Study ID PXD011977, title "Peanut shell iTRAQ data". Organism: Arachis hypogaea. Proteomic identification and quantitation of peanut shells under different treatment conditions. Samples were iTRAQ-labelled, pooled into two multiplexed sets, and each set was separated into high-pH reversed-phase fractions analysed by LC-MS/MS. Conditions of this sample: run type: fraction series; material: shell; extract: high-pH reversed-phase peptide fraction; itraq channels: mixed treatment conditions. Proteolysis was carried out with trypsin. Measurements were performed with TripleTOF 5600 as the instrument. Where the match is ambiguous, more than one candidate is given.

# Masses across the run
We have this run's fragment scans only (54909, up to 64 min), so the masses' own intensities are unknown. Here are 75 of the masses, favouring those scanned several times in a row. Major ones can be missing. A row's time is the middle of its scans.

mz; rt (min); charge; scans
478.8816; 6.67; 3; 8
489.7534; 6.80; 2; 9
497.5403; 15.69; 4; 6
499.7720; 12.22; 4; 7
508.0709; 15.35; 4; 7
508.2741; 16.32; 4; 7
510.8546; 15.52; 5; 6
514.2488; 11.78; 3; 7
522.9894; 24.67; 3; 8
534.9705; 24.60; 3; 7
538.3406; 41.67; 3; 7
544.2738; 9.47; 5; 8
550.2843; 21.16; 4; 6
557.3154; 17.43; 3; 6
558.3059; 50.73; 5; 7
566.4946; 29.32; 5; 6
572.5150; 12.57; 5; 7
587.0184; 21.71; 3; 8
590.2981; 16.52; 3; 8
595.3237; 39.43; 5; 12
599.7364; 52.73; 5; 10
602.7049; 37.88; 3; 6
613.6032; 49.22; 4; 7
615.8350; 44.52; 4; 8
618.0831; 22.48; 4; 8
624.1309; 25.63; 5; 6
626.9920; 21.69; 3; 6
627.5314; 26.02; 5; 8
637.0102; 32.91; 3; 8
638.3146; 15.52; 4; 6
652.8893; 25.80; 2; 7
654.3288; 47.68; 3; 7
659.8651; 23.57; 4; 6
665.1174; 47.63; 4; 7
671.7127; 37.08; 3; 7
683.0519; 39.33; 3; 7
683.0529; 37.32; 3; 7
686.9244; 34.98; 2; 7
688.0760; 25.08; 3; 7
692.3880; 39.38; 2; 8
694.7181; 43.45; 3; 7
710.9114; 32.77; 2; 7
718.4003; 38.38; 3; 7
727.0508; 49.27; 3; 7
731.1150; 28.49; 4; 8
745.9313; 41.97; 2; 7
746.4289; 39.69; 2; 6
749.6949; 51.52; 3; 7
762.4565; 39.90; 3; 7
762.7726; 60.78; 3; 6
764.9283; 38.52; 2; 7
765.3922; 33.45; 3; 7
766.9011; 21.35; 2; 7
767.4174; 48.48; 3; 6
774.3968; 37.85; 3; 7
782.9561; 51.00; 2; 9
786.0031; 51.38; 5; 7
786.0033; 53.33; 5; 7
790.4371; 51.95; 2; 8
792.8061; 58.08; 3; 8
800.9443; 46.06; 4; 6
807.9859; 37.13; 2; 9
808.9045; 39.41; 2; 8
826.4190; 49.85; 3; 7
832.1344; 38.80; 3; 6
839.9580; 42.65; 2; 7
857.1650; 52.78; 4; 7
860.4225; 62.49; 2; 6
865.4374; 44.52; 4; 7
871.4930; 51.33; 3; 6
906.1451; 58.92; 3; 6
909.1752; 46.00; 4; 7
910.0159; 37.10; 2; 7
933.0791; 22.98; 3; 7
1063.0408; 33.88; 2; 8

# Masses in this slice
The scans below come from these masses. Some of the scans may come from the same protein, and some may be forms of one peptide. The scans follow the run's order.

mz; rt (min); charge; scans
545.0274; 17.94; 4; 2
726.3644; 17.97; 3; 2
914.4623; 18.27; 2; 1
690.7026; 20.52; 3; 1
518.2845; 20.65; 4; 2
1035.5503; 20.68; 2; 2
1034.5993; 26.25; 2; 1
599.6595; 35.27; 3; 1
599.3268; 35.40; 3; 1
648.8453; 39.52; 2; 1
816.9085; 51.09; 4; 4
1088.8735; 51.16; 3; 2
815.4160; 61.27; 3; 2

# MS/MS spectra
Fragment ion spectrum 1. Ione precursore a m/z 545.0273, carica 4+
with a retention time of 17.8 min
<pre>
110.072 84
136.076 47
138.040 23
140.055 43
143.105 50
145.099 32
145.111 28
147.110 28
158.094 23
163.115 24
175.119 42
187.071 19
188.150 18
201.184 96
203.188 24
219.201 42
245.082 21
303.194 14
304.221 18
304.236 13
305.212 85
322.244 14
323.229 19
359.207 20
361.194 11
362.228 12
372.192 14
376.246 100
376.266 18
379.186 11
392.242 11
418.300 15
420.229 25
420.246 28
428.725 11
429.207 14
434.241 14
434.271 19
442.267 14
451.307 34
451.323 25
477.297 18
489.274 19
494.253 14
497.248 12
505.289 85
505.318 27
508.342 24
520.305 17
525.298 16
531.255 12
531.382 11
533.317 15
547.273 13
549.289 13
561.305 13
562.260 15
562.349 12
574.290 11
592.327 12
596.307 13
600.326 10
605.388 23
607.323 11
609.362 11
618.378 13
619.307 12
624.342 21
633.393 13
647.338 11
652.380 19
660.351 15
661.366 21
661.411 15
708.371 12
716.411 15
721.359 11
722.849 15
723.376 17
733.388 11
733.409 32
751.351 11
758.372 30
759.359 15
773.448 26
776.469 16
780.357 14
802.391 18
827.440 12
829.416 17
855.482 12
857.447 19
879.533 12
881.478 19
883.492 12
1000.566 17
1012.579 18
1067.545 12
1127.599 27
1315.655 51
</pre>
Match: [iTRAQ8plex]-AELDEGMDEEFRK[iTRAQ8plex] (high, 99%)
From: PSP proline-rich domain-containing protein (Ahy_B10g101019, A0A444WYE0)
Peaks accounted for: b1 = 376.246; cleaved tag = 305.212; b2 = 505.289; y8 = 1315.655; b4 = 733.409; y6 = 1127.599; y1 = 451.323; y5 = 1012.579; a2 = 477.297; y9++ = 722.849; y4++ = 442.267; y10++ = 780.357; b3 = 618.378

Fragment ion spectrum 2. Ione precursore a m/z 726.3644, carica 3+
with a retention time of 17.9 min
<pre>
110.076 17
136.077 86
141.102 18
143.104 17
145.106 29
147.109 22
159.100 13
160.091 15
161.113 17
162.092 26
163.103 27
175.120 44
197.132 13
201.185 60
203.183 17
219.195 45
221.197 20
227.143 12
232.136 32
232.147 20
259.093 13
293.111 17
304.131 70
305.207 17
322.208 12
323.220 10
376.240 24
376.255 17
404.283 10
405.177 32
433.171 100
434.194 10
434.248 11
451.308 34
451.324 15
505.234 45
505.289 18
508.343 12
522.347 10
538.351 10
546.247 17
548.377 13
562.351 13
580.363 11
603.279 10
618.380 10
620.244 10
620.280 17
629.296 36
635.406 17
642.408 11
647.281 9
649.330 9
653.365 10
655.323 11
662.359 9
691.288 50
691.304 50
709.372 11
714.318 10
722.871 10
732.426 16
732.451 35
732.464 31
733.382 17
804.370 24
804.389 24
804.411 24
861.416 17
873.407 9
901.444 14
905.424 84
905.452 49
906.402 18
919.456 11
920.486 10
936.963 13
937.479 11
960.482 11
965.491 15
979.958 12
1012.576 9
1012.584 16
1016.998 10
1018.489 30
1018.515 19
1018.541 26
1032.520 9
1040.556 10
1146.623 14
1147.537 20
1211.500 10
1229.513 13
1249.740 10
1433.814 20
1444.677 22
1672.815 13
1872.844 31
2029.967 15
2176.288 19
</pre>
Same neutral mass as scan 1, at another charge and at about the same time. The peaks in common include that scan's b1, b2, b3, y1 and y5.
Match: [iTRAQ8plex]-AELDEGMDEEFRK[iTRAQ8plex] (fairly high, 90%)
From: PSP proline-rich domain-containing protein (Ahy_B10g101019, A0A444WYE0)
Peaks accounted for: y9 = 1444.677; b8-H2O = 1147.537; b2 = 505.289; b1 = 376.255; y1 = 451.324; y12++ = 901.444; y11 = 1672.815; b6 = 919.456; b3 = 618.380; y5 = 1012.576; y8-H2O++ = 649.330

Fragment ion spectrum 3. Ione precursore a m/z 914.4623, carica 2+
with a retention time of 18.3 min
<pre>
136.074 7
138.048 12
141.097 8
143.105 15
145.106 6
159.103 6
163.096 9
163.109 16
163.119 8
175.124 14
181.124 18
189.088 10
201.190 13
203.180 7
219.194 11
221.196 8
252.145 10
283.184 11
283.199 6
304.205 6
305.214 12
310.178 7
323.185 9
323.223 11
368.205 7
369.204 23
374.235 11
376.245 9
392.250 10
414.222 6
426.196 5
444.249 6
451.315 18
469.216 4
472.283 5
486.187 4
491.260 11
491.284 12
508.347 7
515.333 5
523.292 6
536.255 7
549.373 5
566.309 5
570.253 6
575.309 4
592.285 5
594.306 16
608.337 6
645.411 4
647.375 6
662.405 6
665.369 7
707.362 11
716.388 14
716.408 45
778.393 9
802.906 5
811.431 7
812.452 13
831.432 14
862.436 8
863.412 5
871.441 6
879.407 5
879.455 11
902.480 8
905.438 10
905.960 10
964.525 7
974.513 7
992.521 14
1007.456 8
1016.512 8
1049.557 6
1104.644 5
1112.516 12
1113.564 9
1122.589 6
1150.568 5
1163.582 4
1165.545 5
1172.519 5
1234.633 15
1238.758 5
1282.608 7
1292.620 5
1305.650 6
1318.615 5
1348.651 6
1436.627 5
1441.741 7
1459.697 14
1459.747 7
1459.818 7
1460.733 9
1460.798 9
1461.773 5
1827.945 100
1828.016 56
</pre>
Match: [iTRAQ8plex]-SMAAFNAN[Deamidated]AVGVGSAR (fairly high, 85%)
From: GB1/RHD3-type G domain-containing protein (Ahy_A03g011504, A0A445DQX3)
Peaks accounted for: prec = 1827.945; y8 = 716.408; y13 = 1234.633; y9 = 831.432; b8 = 1112.516; cleaved tag = 305.214; prec-NH3++ = 905.960; b1 = 392.250; y10 = 902.480; y11 = 1016.512; b4 = 665.369; y14 = 1305.650; b2 = 523.292; b9-H2O = 1165.545; y12 = 1163.582

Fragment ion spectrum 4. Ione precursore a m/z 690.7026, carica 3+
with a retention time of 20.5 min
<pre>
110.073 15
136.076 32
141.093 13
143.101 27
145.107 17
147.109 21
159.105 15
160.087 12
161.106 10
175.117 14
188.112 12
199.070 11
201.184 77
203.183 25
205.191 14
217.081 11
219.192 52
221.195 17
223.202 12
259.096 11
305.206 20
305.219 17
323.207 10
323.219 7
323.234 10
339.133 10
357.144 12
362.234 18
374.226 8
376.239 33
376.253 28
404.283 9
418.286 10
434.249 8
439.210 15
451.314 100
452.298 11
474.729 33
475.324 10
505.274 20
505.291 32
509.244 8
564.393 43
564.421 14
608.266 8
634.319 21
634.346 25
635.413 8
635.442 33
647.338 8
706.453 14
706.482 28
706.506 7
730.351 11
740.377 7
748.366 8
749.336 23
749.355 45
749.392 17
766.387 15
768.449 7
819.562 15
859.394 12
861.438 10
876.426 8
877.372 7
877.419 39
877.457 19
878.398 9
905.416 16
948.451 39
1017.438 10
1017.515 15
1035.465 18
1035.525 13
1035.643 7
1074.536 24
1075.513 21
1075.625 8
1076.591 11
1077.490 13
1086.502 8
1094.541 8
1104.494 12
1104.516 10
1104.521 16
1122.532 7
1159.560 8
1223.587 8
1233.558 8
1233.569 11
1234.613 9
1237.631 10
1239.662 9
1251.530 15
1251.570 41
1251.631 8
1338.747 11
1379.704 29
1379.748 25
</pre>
Match: [iTRAQ8plex]-AEEDQASSEIAALK[iTRAQ8plex] (high, 99%)
From: GB1/RHD3-type G domain-containing protein (Ahy_A03g011504, A0A445DQX3)
Peaks accounted for: y1 = 451.314; b4 = 749.355; y2 = 564.393; b9 = 1251.570; b5 = 877.419; b6 = 948.451; y3 = 635.442; b2 = 505.291; b1 = 376.253; y4 = 706.482; b3 = 634.346; y5 = 819.562; b5-H2O = 859.394; b8-H2O = 1104.516; b9-H2O = 1233.558; y7 = 1035.643; b8 = 1122.532

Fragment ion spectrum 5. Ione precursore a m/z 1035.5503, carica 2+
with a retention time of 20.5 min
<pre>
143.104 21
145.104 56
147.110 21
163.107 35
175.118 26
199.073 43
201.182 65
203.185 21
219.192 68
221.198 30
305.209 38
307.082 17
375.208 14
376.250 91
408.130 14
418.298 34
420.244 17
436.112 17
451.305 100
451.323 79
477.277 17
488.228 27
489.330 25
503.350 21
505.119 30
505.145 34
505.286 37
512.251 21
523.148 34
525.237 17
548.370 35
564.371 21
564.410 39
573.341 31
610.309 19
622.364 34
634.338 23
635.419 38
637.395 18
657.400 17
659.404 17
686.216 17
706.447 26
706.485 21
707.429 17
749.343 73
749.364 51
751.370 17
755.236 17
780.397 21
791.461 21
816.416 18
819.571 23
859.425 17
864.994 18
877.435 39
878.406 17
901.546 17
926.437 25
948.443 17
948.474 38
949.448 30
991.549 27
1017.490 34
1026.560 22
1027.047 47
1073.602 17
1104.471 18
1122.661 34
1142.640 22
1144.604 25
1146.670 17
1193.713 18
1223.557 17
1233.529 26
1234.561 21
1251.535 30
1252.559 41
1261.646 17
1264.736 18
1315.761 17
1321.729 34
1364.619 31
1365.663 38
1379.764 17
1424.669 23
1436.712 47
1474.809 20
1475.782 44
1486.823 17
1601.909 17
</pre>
The same neutral mass as scan 4, at another charge and at about the same time. Recurring here: that scan's b2, b3, b4, b5, b6, y1, y4 and y5.
Match: [iTRAQ8plex]-AEEDQASSEIAALK[iTRAQ8plex] (high, 99%)
From: GB1/RHD3-type G domain-containing protein (Ahy_A03g011504, A0A445DQX3)
Peaks accounted for: b1 = 376.250; y1 = 451.323; b4 = 749.364; prec-NH3++ = 1027.047; b5 = 877.435; y2 = 564.410; b2 = 505.286; y8 = 1122.661; b7-H2O = 1017.490; b9-H2O = 1233.529; b3 = 634.338; y5 = 819.571; prec-H2O++ = 1026.560; y4 = 706.485; b9-NH3 = 1234.561; y9 = 1193.713; b5-H2O = 859.425; b6 = 948.443

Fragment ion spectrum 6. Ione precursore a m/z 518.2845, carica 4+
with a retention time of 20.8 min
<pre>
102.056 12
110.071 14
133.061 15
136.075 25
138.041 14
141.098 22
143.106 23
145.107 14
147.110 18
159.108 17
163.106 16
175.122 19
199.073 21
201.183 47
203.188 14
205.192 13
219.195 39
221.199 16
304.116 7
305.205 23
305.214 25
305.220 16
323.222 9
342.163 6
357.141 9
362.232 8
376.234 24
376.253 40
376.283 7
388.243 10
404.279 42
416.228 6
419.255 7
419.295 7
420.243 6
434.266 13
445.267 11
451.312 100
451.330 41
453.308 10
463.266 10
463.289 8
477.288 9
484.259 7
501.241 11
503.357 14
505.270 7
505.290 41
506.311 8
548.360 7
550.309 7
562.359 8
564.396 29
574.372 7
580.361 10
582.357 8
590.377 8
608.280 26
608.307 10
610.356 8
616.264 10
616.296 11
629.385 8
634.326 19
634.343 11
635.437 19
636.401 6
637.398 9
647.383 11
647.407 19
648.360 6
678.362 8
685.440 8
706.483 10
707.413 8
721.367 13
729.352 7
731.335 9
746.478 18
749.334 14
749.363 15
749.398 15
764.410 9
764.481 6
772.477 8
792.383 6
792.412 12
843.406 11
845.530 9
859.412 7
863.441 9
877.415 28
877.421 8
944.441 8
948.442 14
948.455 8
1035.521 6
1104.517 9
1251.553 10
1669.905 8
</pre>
The same neutral mass as scan 5, at another charge and at about the same time. The peaks in common include scan 5's b2, b3, b4, b5, b6, y1, y2 and y4.
Match: [iTRAQ8plex]-AEEDQASSEIAALK[iTRAQ8plex] (fairly high, 90%)
From: GB1/RHD3-type G domain-containing protein (Ahy_A03g011504, A0A445DQX3)
Peaks accounted for: y1 = 451.312; b2 = 505.290; b1 = 376.253; y2 = 564.396; cleaved tag = 305.214; y3 = 635.437; b4 = 749.363; a4 = 721.367; immonium E = 102.056; b3 = 634.343; b9 = 1251.553; y4 = 706.483; b8-H2O = 1104.517; b5 = 877.421; b6 = 948.455; b5-H2O = 859.412

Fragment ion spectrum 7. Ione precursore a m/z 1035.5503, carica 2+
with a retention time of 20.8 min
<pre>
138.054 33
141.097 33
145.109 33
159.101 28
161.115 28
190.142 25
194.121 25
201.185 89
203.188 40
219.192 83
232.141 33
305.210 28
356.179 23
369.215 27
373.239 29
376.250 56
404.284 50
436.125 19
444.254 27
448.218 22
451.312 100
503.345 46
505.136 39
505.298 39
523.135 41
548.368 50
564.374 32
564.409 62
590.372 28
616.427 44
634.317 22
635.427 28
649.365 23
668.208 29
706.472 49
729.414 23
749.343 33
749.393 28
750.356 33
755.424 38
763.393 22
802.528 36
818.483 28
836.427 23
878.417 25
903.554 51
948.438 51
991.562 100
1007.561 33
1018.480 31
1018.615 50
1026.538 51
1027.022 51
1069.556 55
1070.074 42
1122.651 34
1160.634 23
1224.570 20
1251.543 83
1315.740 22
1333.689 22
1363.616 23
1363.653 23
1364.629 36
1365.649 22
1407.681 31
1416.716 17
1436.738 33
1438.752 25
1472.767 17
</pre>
Same precursor as scan 5 and at about the same time. Shared peaks include that scan's b1, b2, b6, y1, y2, y4 and y8.
Match: [iTRAQ8plex]-AEEDQASSEIAALK[iTRAQ8plex] (high, 99%)
From: GB1/RHD3-type G domain-containing protein (Ahy_A03g011504, A0A445DQX3)
Peaks accounted for: y1 = 451.312; b9 = 1251.543; y2 = 564.409; b1 = 376.250; prec-NH3++ = 1027.022; prec-H2O++ = 1026.538; b6 = 948.438; y7-NH3 = 1018.615; y4 = 706.472; b2 = 505.298; y5-NH3 = 802.528; b10 = 1364.629; y8 = 1122.651; b4 = 749.343; b7-NH3 = 1018.480; cleaved tag = 305.210; y3 = 635.427; b3 = 634.317

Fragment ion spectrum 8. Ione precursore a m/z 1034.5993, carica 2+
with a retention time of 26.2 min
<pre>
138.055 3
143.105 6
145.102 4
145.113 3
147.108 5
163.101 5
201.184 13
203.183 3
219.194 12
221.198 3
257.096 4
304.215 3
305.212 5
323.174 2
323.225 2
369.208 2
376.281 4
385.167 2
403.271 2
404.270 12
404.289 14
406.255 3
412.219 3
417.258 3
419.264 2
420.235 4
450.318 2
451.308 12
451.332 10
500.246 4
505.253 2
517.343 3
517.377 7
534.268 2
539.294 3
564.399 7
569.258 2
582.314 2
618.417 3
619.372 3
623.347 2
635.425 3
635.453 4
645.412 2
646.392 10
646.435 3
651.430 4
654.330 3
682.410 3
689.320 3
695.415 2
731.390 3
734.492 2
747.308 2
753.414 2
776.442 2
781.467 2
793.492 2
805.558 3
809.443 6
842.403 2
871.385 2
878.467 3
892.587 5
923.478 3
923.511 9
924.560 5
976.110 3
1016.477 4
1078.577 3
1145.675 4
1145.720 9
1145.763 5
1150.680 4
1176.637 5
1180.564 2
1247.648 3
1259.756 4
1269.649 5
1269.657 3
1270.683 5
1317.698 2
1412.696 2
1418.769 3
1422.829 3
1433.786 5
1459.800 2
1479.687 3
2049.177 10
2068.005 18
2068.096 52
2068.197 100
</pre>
Match: [iTRAQ8plex]-VIEYNPGVSAVAIK[iTRAQ8plex] (fairly high, 90%)
From: 3-hydroxyacyl-[acyl-carrier-protein] dehydratase (Ahy_A03g010542, A0A445DMN9)
Peaks accounted for: b1 = 404.289; y9 = 1145.720; b5 = 923.511; y2 = 564.399; b11 = 1433.786; cleaved tag = 305.212; y6 = 892.587; b8 = 1176.637; y10 = 1259.756; a1 = 376.281; y5 = 805.558; a3 = 618.417; y11 = 1422.829; y12++ = 776.442; b10-NH3 = 1317.698

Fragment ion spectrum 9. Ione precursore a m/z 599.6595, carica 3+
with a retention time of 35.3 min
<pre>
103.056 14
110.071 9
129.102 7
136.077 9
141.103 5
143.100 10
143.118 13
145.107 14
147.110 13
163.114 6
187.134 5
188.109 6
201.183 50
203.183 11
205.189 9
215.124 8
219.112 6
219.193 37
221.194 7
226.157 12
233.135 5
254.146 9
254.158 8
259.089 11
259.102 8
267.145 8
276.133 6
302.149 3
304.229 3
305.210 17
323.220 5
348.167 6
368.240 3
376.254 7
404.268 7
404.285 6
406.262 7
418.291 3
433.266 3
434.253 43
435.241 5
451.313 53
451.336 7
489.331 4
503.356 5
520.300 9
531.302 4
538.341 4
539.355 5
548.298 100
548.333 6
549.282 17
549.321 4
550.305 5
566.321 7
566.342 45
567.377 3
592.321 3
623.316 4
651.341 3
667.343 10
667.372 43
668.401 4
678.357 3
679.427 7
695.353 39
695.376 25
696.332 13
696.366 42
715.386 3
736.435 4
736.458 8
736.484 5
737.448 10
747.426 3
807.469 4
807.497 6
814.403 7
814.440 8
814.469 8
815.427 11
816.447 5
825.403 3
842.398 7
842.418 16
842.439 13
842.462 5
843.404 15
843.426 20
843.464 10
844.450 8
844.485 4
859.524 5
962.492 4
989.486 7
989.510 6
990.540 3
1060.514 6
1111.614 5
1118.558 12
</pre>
Match: [iTRAQ8plex]-ENFFFAGIDK[iTRAQ8plex] as its M+1 isotope (high, 99%)
From: 3-hydroxyacyl-[acyl-carrier-protein] dehydratase (Ahy_A03g010542, A0A445DMN9)
Peaks accounted for: b2 = 548.298; y1 = 451.313; y2 = 566.342; b1 = 434.253; a3 = 667.372; b3 = 695.376; b4 = 842.439; a2 = 520.300; a4 = 814.440; y4 = 736.458; y3 = 679.427; a1 = 406.262; internal FAG = 276.133; y5 = 807.497; b5 = 989.510; y2-H2O = 548.333; y2-NH3 = 549.321; b4-NH3 = 825.403

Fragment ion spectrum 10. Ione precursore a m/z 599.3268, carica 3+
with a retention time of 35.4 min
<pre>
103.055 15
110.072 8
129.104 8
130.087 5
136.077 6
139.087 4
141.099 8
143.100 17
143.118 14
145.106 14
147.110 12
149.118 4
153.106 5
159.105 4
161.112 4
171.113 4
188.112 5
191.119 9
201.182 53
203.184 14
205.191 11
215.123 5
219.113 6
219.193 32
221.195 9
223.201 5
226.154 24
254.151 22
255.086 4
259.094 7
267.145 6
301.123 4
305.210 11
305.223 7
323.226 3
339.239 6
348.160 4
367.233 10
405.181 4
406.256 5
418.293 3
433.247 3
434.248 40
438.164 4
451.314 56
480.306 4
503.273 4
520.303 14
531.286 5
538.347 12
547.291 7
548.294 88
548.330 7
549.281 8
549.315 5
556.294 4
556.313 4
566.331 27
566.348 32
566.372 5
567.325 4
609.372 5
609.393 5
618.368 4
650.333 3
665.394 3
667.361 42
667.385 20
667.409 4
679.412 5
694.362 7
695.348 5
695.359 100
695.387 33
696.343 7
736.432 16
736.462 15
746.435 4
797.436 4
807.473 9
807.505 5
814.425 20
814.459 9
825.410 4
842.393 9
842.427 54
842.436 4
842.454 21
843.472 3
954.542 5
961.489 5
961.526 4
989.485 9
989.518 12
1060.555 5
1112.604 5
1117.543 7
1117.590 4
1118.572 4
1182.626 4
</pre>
Match: [iTRAQ8plex]-ENFFFAGIDK[iTRAQ8plex] (high, 99%)
From: 3-hydroxyacyl-[acyl-carrier-protein] dehydratase (Ahy_A03g010542, A0A445DMN9)
Peaks accounted for: b3 = 695.359; b2 = 548.294; y1 = 451.314; a3 = 667.361; b1 = 434.248; y2 = 566.348; y4 = 736.462; a2 = 520.303; b5 = 989.518; cleaved tag = 305.210; y5 = 807.473; b7 = 1117.543; y2-H2O = 548.330; y2-NH3 = 549.315; b6 = 1060.555; y6 = 954.542; a1 = 406.256; y3 = 679.412; b4 = 842.436; b4-NH3 = 825.410

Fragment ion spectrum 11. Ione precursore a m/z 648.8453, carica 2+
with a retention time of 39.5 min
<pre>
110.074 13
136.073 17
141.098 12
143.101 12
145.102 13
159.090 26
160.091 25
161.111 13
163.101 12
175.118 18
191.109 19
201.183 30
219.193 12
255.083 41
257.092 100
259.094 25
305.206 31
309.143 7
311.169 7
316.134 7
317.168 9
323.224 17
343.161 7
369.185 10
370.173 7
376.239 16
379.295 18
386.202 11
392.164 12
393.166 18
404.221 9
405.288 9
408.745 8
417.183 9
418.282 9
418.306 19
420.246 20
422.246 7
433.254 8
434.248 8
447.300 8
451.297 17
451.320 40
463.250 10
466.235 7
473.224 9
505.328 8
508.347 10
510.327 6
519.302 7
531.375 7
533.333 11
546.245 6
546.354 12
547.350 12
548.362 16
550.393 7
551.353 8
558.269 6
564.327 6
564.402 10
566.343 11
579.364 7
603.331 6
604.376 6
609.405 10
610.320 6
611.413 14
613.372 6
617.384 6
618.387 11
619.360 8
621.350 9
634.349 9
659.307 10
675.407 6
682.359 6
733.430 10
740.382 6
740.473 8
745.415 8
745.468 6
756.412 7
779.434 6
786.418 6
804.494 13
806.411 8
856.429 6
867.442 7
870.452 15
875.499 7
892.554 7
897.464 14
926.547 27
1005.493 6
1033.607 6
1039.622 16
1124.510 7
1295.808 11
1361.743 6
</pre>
Match: not identified

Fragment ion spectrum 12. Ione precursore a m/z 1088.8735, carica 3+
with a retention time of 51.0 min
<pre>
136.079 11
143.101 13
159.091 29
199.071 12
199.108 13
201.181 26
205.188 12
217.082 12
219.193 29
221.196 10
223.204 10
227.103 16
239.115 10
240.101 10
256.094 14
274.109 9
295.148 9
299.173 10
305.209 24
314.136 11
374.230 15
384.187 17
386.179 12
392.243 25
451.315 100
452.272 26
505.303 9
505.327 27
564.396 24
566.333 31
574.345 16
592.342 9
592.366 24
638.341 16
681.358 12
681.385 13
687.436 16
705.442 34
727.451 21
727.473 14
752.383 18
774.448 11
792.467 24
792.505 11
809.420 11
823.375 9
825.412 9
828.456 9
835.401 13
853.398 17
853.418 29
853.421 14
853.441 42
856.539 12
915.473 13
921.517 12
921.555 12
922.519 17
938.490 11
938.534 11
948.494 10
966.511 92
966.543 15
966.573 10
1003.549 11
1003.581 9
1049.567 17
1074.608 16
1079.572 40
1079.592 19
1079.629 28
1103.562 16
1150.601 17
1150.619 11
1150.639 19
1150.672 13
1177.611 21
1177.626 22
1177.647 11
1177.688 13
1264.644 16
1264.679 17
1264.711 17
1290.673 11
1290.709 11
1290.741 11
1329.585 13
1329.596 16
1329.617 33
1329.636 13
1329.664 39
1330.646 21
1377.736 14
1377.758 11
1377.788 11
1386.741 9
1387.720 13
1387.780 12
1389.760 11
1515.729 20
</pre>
Match: [iTRAQ8plex]-FGENTIIANIDTGVWPESTSFDDK[iTRAQ8plex] (high, 99%)
From: Subtilisin-like protease (Ahy_B04g073487, A0A444ZQI7)
Peaks accounted for: y1 = 451.315; b6 = 966.511; b5 = 853.441; immonium W = 159.091; cleaved tag = 305.209; y9 isotope = 1330.646; y10 = 1515.729; b7 = 1079.592; b8 = 1150.639; b4 = 752.383; b9 = 1264.679; b3 = 638.341; y7 = 1103.562; y9 = 1329.636; y3 = 681.385; y5 = 915.473; b10 = 1377.758; internal PES = 314.136; b6-H2O = 948.494; y4 = 828.456

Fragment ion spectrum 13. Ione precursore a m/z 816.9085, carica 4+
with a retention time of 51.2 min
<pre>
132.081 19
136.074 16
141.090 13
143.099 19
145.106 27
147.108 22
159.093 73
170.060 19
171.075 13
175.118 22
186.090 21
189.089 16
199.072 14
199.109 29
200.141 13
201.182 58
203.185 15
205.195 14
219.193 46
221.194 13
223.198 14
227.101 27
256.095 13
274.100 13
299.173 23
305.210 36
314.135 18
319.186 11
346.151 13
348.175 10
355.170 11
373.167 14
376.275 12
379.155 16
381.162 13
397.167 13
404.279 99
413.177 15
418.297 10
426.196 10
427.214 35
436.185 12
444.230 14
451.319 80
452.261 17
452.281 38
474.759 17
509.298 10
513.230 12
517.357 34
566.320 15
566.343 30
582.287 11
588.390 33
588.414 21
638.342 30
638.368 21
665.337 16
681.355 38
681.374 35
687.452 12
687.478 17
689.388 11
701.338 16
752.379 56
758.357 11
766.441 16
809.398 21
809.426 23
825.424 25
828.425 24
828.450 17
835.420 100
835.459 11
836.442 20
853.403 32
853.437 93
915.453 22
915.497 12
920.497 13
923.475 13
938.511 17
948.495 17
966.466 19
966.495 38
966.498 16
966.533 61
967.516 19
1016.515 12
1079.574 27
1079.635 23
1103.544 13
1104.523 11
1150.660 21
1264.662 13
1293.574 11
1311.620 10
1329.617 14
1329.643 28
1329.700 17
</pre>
Same neutral mass as scan 12, in a different charge state and at about the same time. Recurring here: that scan's b5, b8, b9, y1, y3, y4, y7 and y9.
Match: [iTRAQ8plex]-FGENTIIANIDTGVWPESTSFDDK[iTRAQ8plex] (high, 99%)
From: Subtilisin-like protease (Ahy_B04g073487, A0A444ZQI7)
Peaks accounted for: b5-H2O = 835.420; b5 = 853.437; y1 = 451.319; immonium W = 159.093; b6 = 966.533; b4 = 752.379; b1 = 452.281; cleaved tag = 305.210; y3 = 681.374; y2 = 566.343; b3 = 638.342; y9 = 1329.643; internal IAN = 299.173; b8 = 1150.660; internal PES = 314.135; y4 = 828.450; b6-H2O = 948.495; y9++ = 665.337; internal WPE = 413.177; internal DTG = 274.100; y7 = 1103.544; b9 = 1264.662; y6 = 1016.515; y10++ = 758.357; b2 = 509.298; y9-H2O = 1311.620

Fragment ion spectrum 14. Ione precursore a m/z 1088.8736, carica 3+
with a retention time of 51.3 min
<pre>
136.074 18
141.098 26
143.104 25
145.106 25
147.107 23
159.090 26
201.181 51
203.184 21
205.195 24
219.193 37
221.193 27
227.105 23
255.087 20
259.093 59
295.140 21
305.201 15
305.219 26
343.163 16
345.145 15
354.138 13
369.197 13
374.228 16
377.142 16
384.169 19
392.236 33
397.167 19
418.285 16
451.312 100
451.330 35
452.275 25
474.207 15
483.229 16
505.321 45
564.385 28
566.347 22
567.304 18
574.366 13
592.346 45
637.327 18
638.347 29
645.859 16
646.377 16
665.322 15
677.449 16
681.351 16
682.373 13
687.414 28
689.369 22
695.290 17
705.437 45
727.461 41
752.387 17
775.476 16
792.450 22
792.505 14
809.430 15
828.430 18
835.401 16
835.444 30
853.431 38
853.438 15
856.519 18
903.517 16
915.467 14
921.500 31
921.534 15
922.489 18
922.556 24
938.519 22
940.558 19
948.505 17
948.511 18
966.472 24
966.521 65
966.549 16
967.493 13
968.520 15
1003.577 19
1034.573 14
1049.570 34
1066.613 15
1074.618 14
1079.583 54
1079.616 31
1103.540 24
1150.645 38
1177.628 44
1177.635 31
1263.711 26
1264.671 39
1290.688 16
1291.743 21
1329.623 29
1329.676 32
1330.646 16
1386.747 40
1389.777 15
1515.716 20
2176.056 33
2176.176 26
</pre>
Same precursor as scan 12 and at about the same time. The peaks in common include scan 12's b7, b8, b9, y1, y5, y7, y9 and y10.
Match: [iTRAQ8plex]-FGENTIIANIDTGVWPESTSFDDK[iTRAQ8plex] (high, 99%)
From: Subtilisin-like protease (Ahy_B04g073487, A0A444ZQI7)
Peaks accounted for: y1 = 451.312; b6 = 966.521; b9 = 1264.671; b8 = 1150.645; b7 = 1079.616; b3 = 638.347; y9 = 1329.623; immonium W = 159.090; b1 = 452.275; y7 = 1103.540; y2 = 566.347; a6 = 938.519; y10 = 1515.716; y4 = 828.430; b6-H2O = 948.511; b4 = 752.387; y9++ = 665.322; b5 = 853.438; y5 = 915.467

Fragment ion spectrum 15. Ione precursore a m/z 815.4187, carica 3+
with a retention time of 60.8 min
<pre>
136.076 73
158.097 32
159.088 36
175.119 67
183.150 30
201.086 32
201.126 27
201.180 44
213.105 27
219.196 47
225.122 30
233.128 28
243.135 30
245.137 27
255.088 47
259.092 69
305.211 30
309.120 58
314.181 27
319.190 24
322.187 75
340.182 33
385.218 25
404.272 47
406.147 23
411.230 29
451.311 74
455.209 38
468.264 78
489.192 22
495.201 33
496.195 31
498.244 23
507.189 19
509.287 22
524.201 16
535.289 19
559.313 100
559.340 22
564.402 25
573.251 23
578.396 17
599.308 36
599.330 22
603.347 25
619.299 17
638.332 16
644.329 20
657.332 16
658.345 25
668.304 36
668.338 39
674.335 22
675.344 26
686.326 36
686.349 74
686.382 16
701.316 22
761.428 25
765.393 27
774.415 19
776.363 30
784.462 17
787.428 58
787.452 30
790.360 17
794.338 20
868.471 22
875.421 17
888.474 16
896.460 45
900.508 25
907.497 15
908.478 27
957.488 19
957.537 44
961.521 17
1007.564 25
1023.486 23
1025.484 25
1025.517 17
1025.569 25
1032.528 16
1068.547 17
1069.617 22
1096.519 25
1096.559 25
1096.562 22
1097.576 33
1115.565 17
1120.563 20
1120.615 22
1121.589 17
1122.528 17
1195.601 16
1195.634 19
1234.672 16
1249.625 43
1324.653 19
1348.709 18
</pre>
Match: [iTRAQ8plex]-YMSPIEAVEYGIIDGVIDR (high, 99%)
From: ATP-dependent Clp protease proteolytic subunit (Ahy_Scaffold1g107334, A0A444WVF1)
Peaks accounted for: y5 = 559.313; b3 = 686.349; immonium Y = 136.076; y1 = 175.119; y7 = 787.428; y9 = 957.537; y11 = 1249.625; b3-H2O = 668.338; b2 = 599.308; internal PIE = 340.182; y4-NH3++ = 243.135; cleaved tag = 305.211; b4-H2O = 765.393; y8 = 900.508; a3 = 658.345; y3-H2O = 385.218; b7 = 1096.562; y10 = 1120.615; y6 = 674.335; b9 = 1324.653; b8 = 1195.634; y12 = 1348.709; b6 = 1025.517; y6-NH3 = 657.332

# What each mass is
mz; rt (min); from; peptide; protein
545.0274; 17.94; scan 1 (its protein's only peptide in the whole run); [iTRAQ8plex]-AELDEGMDEEFRK[iTRAQ8plex]; PSP proline-rich domain-containing protein (A0A444WYE0) (rests on one peptide)
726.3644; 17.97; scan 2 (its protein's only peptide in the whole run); [iTRAQ8plex]-AELDEGMDEEFRK[iTRAQ8plex]; PSP proline-rich domain-containing protein (A0A444WYE0) (rests on one peptide)
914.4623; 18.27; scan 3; [iTRAQ8plex]-SMAAFNAN[Deamidated]AVGVGSAR; GB1/RHD3-type G domain-containing protein (A0A445DQX3)
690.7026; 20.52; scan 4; [iTRAQ8plex]-AEEDQASSEIAALK[iTRAQ8plex]; GB1/RHD3-type G domain-containing protein (A0A445DQX3)
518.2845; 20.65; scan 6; [iTRAQ8plex]-AEEDQASSEIAALK[iTRAQ8plex]; GB1/RHD3-type G domain-containing protein (A0A445DQX3)
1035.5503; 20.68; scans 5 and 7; [iTRAQ8plex]-AEEDQASSEIAALK[iTRAQ8plex]; GB1/RHD3-type G domain-containing protein (A0A445DQX3)
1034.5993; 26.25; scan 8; [iTRAQ8plex]-VIEYNPGVSAVAIK[iTRAQ8plex]; 3-hydroxyacyl-[acyl-carrier-protein] dehydratase (A0A445DMN9)
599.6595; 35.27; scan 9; [iTRAQ8plex]-ENFFFAGIDK[iTRAQ8plex] as its M+1 isotope; 3-hydroxyacyl-[acyl-carrier-protein] dehydratase (A0A445DMN9)
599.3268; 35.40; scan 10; [iTRAQ8plex]-ENFFFAGIDK[iTRAQ8plex]; 3-hydroxyacyl-[acyl-carrier-protein] dehydratase (A0A445DMN9)
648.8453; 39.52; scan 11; unknown; -
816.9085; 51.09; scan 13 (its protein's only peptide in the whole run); [iTRAQ8plex]-FGENTIIANIDTGVWPESTSFDDK[iTRAQ8plex]; Subtilisin-like protease (A0A444ZQI7) (rests on one peptide)
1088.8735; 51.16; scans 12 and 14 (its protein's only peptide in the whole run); [iTRAQ8plex]-FGENTIIANIDTGVWPESTSFDDK[iTRAQ8plex]; Subtilisin-like protease (A0A444ZQI7) (rests on one peptide)
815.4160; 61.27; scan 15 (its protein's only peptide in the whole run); [iTRAQ8plex]-YMSPIEAVEYGIIDGVIDR; ATP-dependent Clp protease proteolytic subunit (A0A444WVF1) (rests on one peptide)

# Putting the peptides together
- Scans 3, 4, 5, 6 and 7: 2 peptides of GB1/RHD3-type G domain-containing protein (Ahy_A03g011504, A0A445DQX3). These scans cover residues 388-403 and 606-619 of its 1060 residues.
- Scans 8, 9 and 10: 2 peptides of 3-hydroxyacyl-[acyl-carrier-protein] dehydratase (Ahy_A03g010542, A0A445DMN9). These scans cover residues 121-134 and 180-189 of its 245 residues.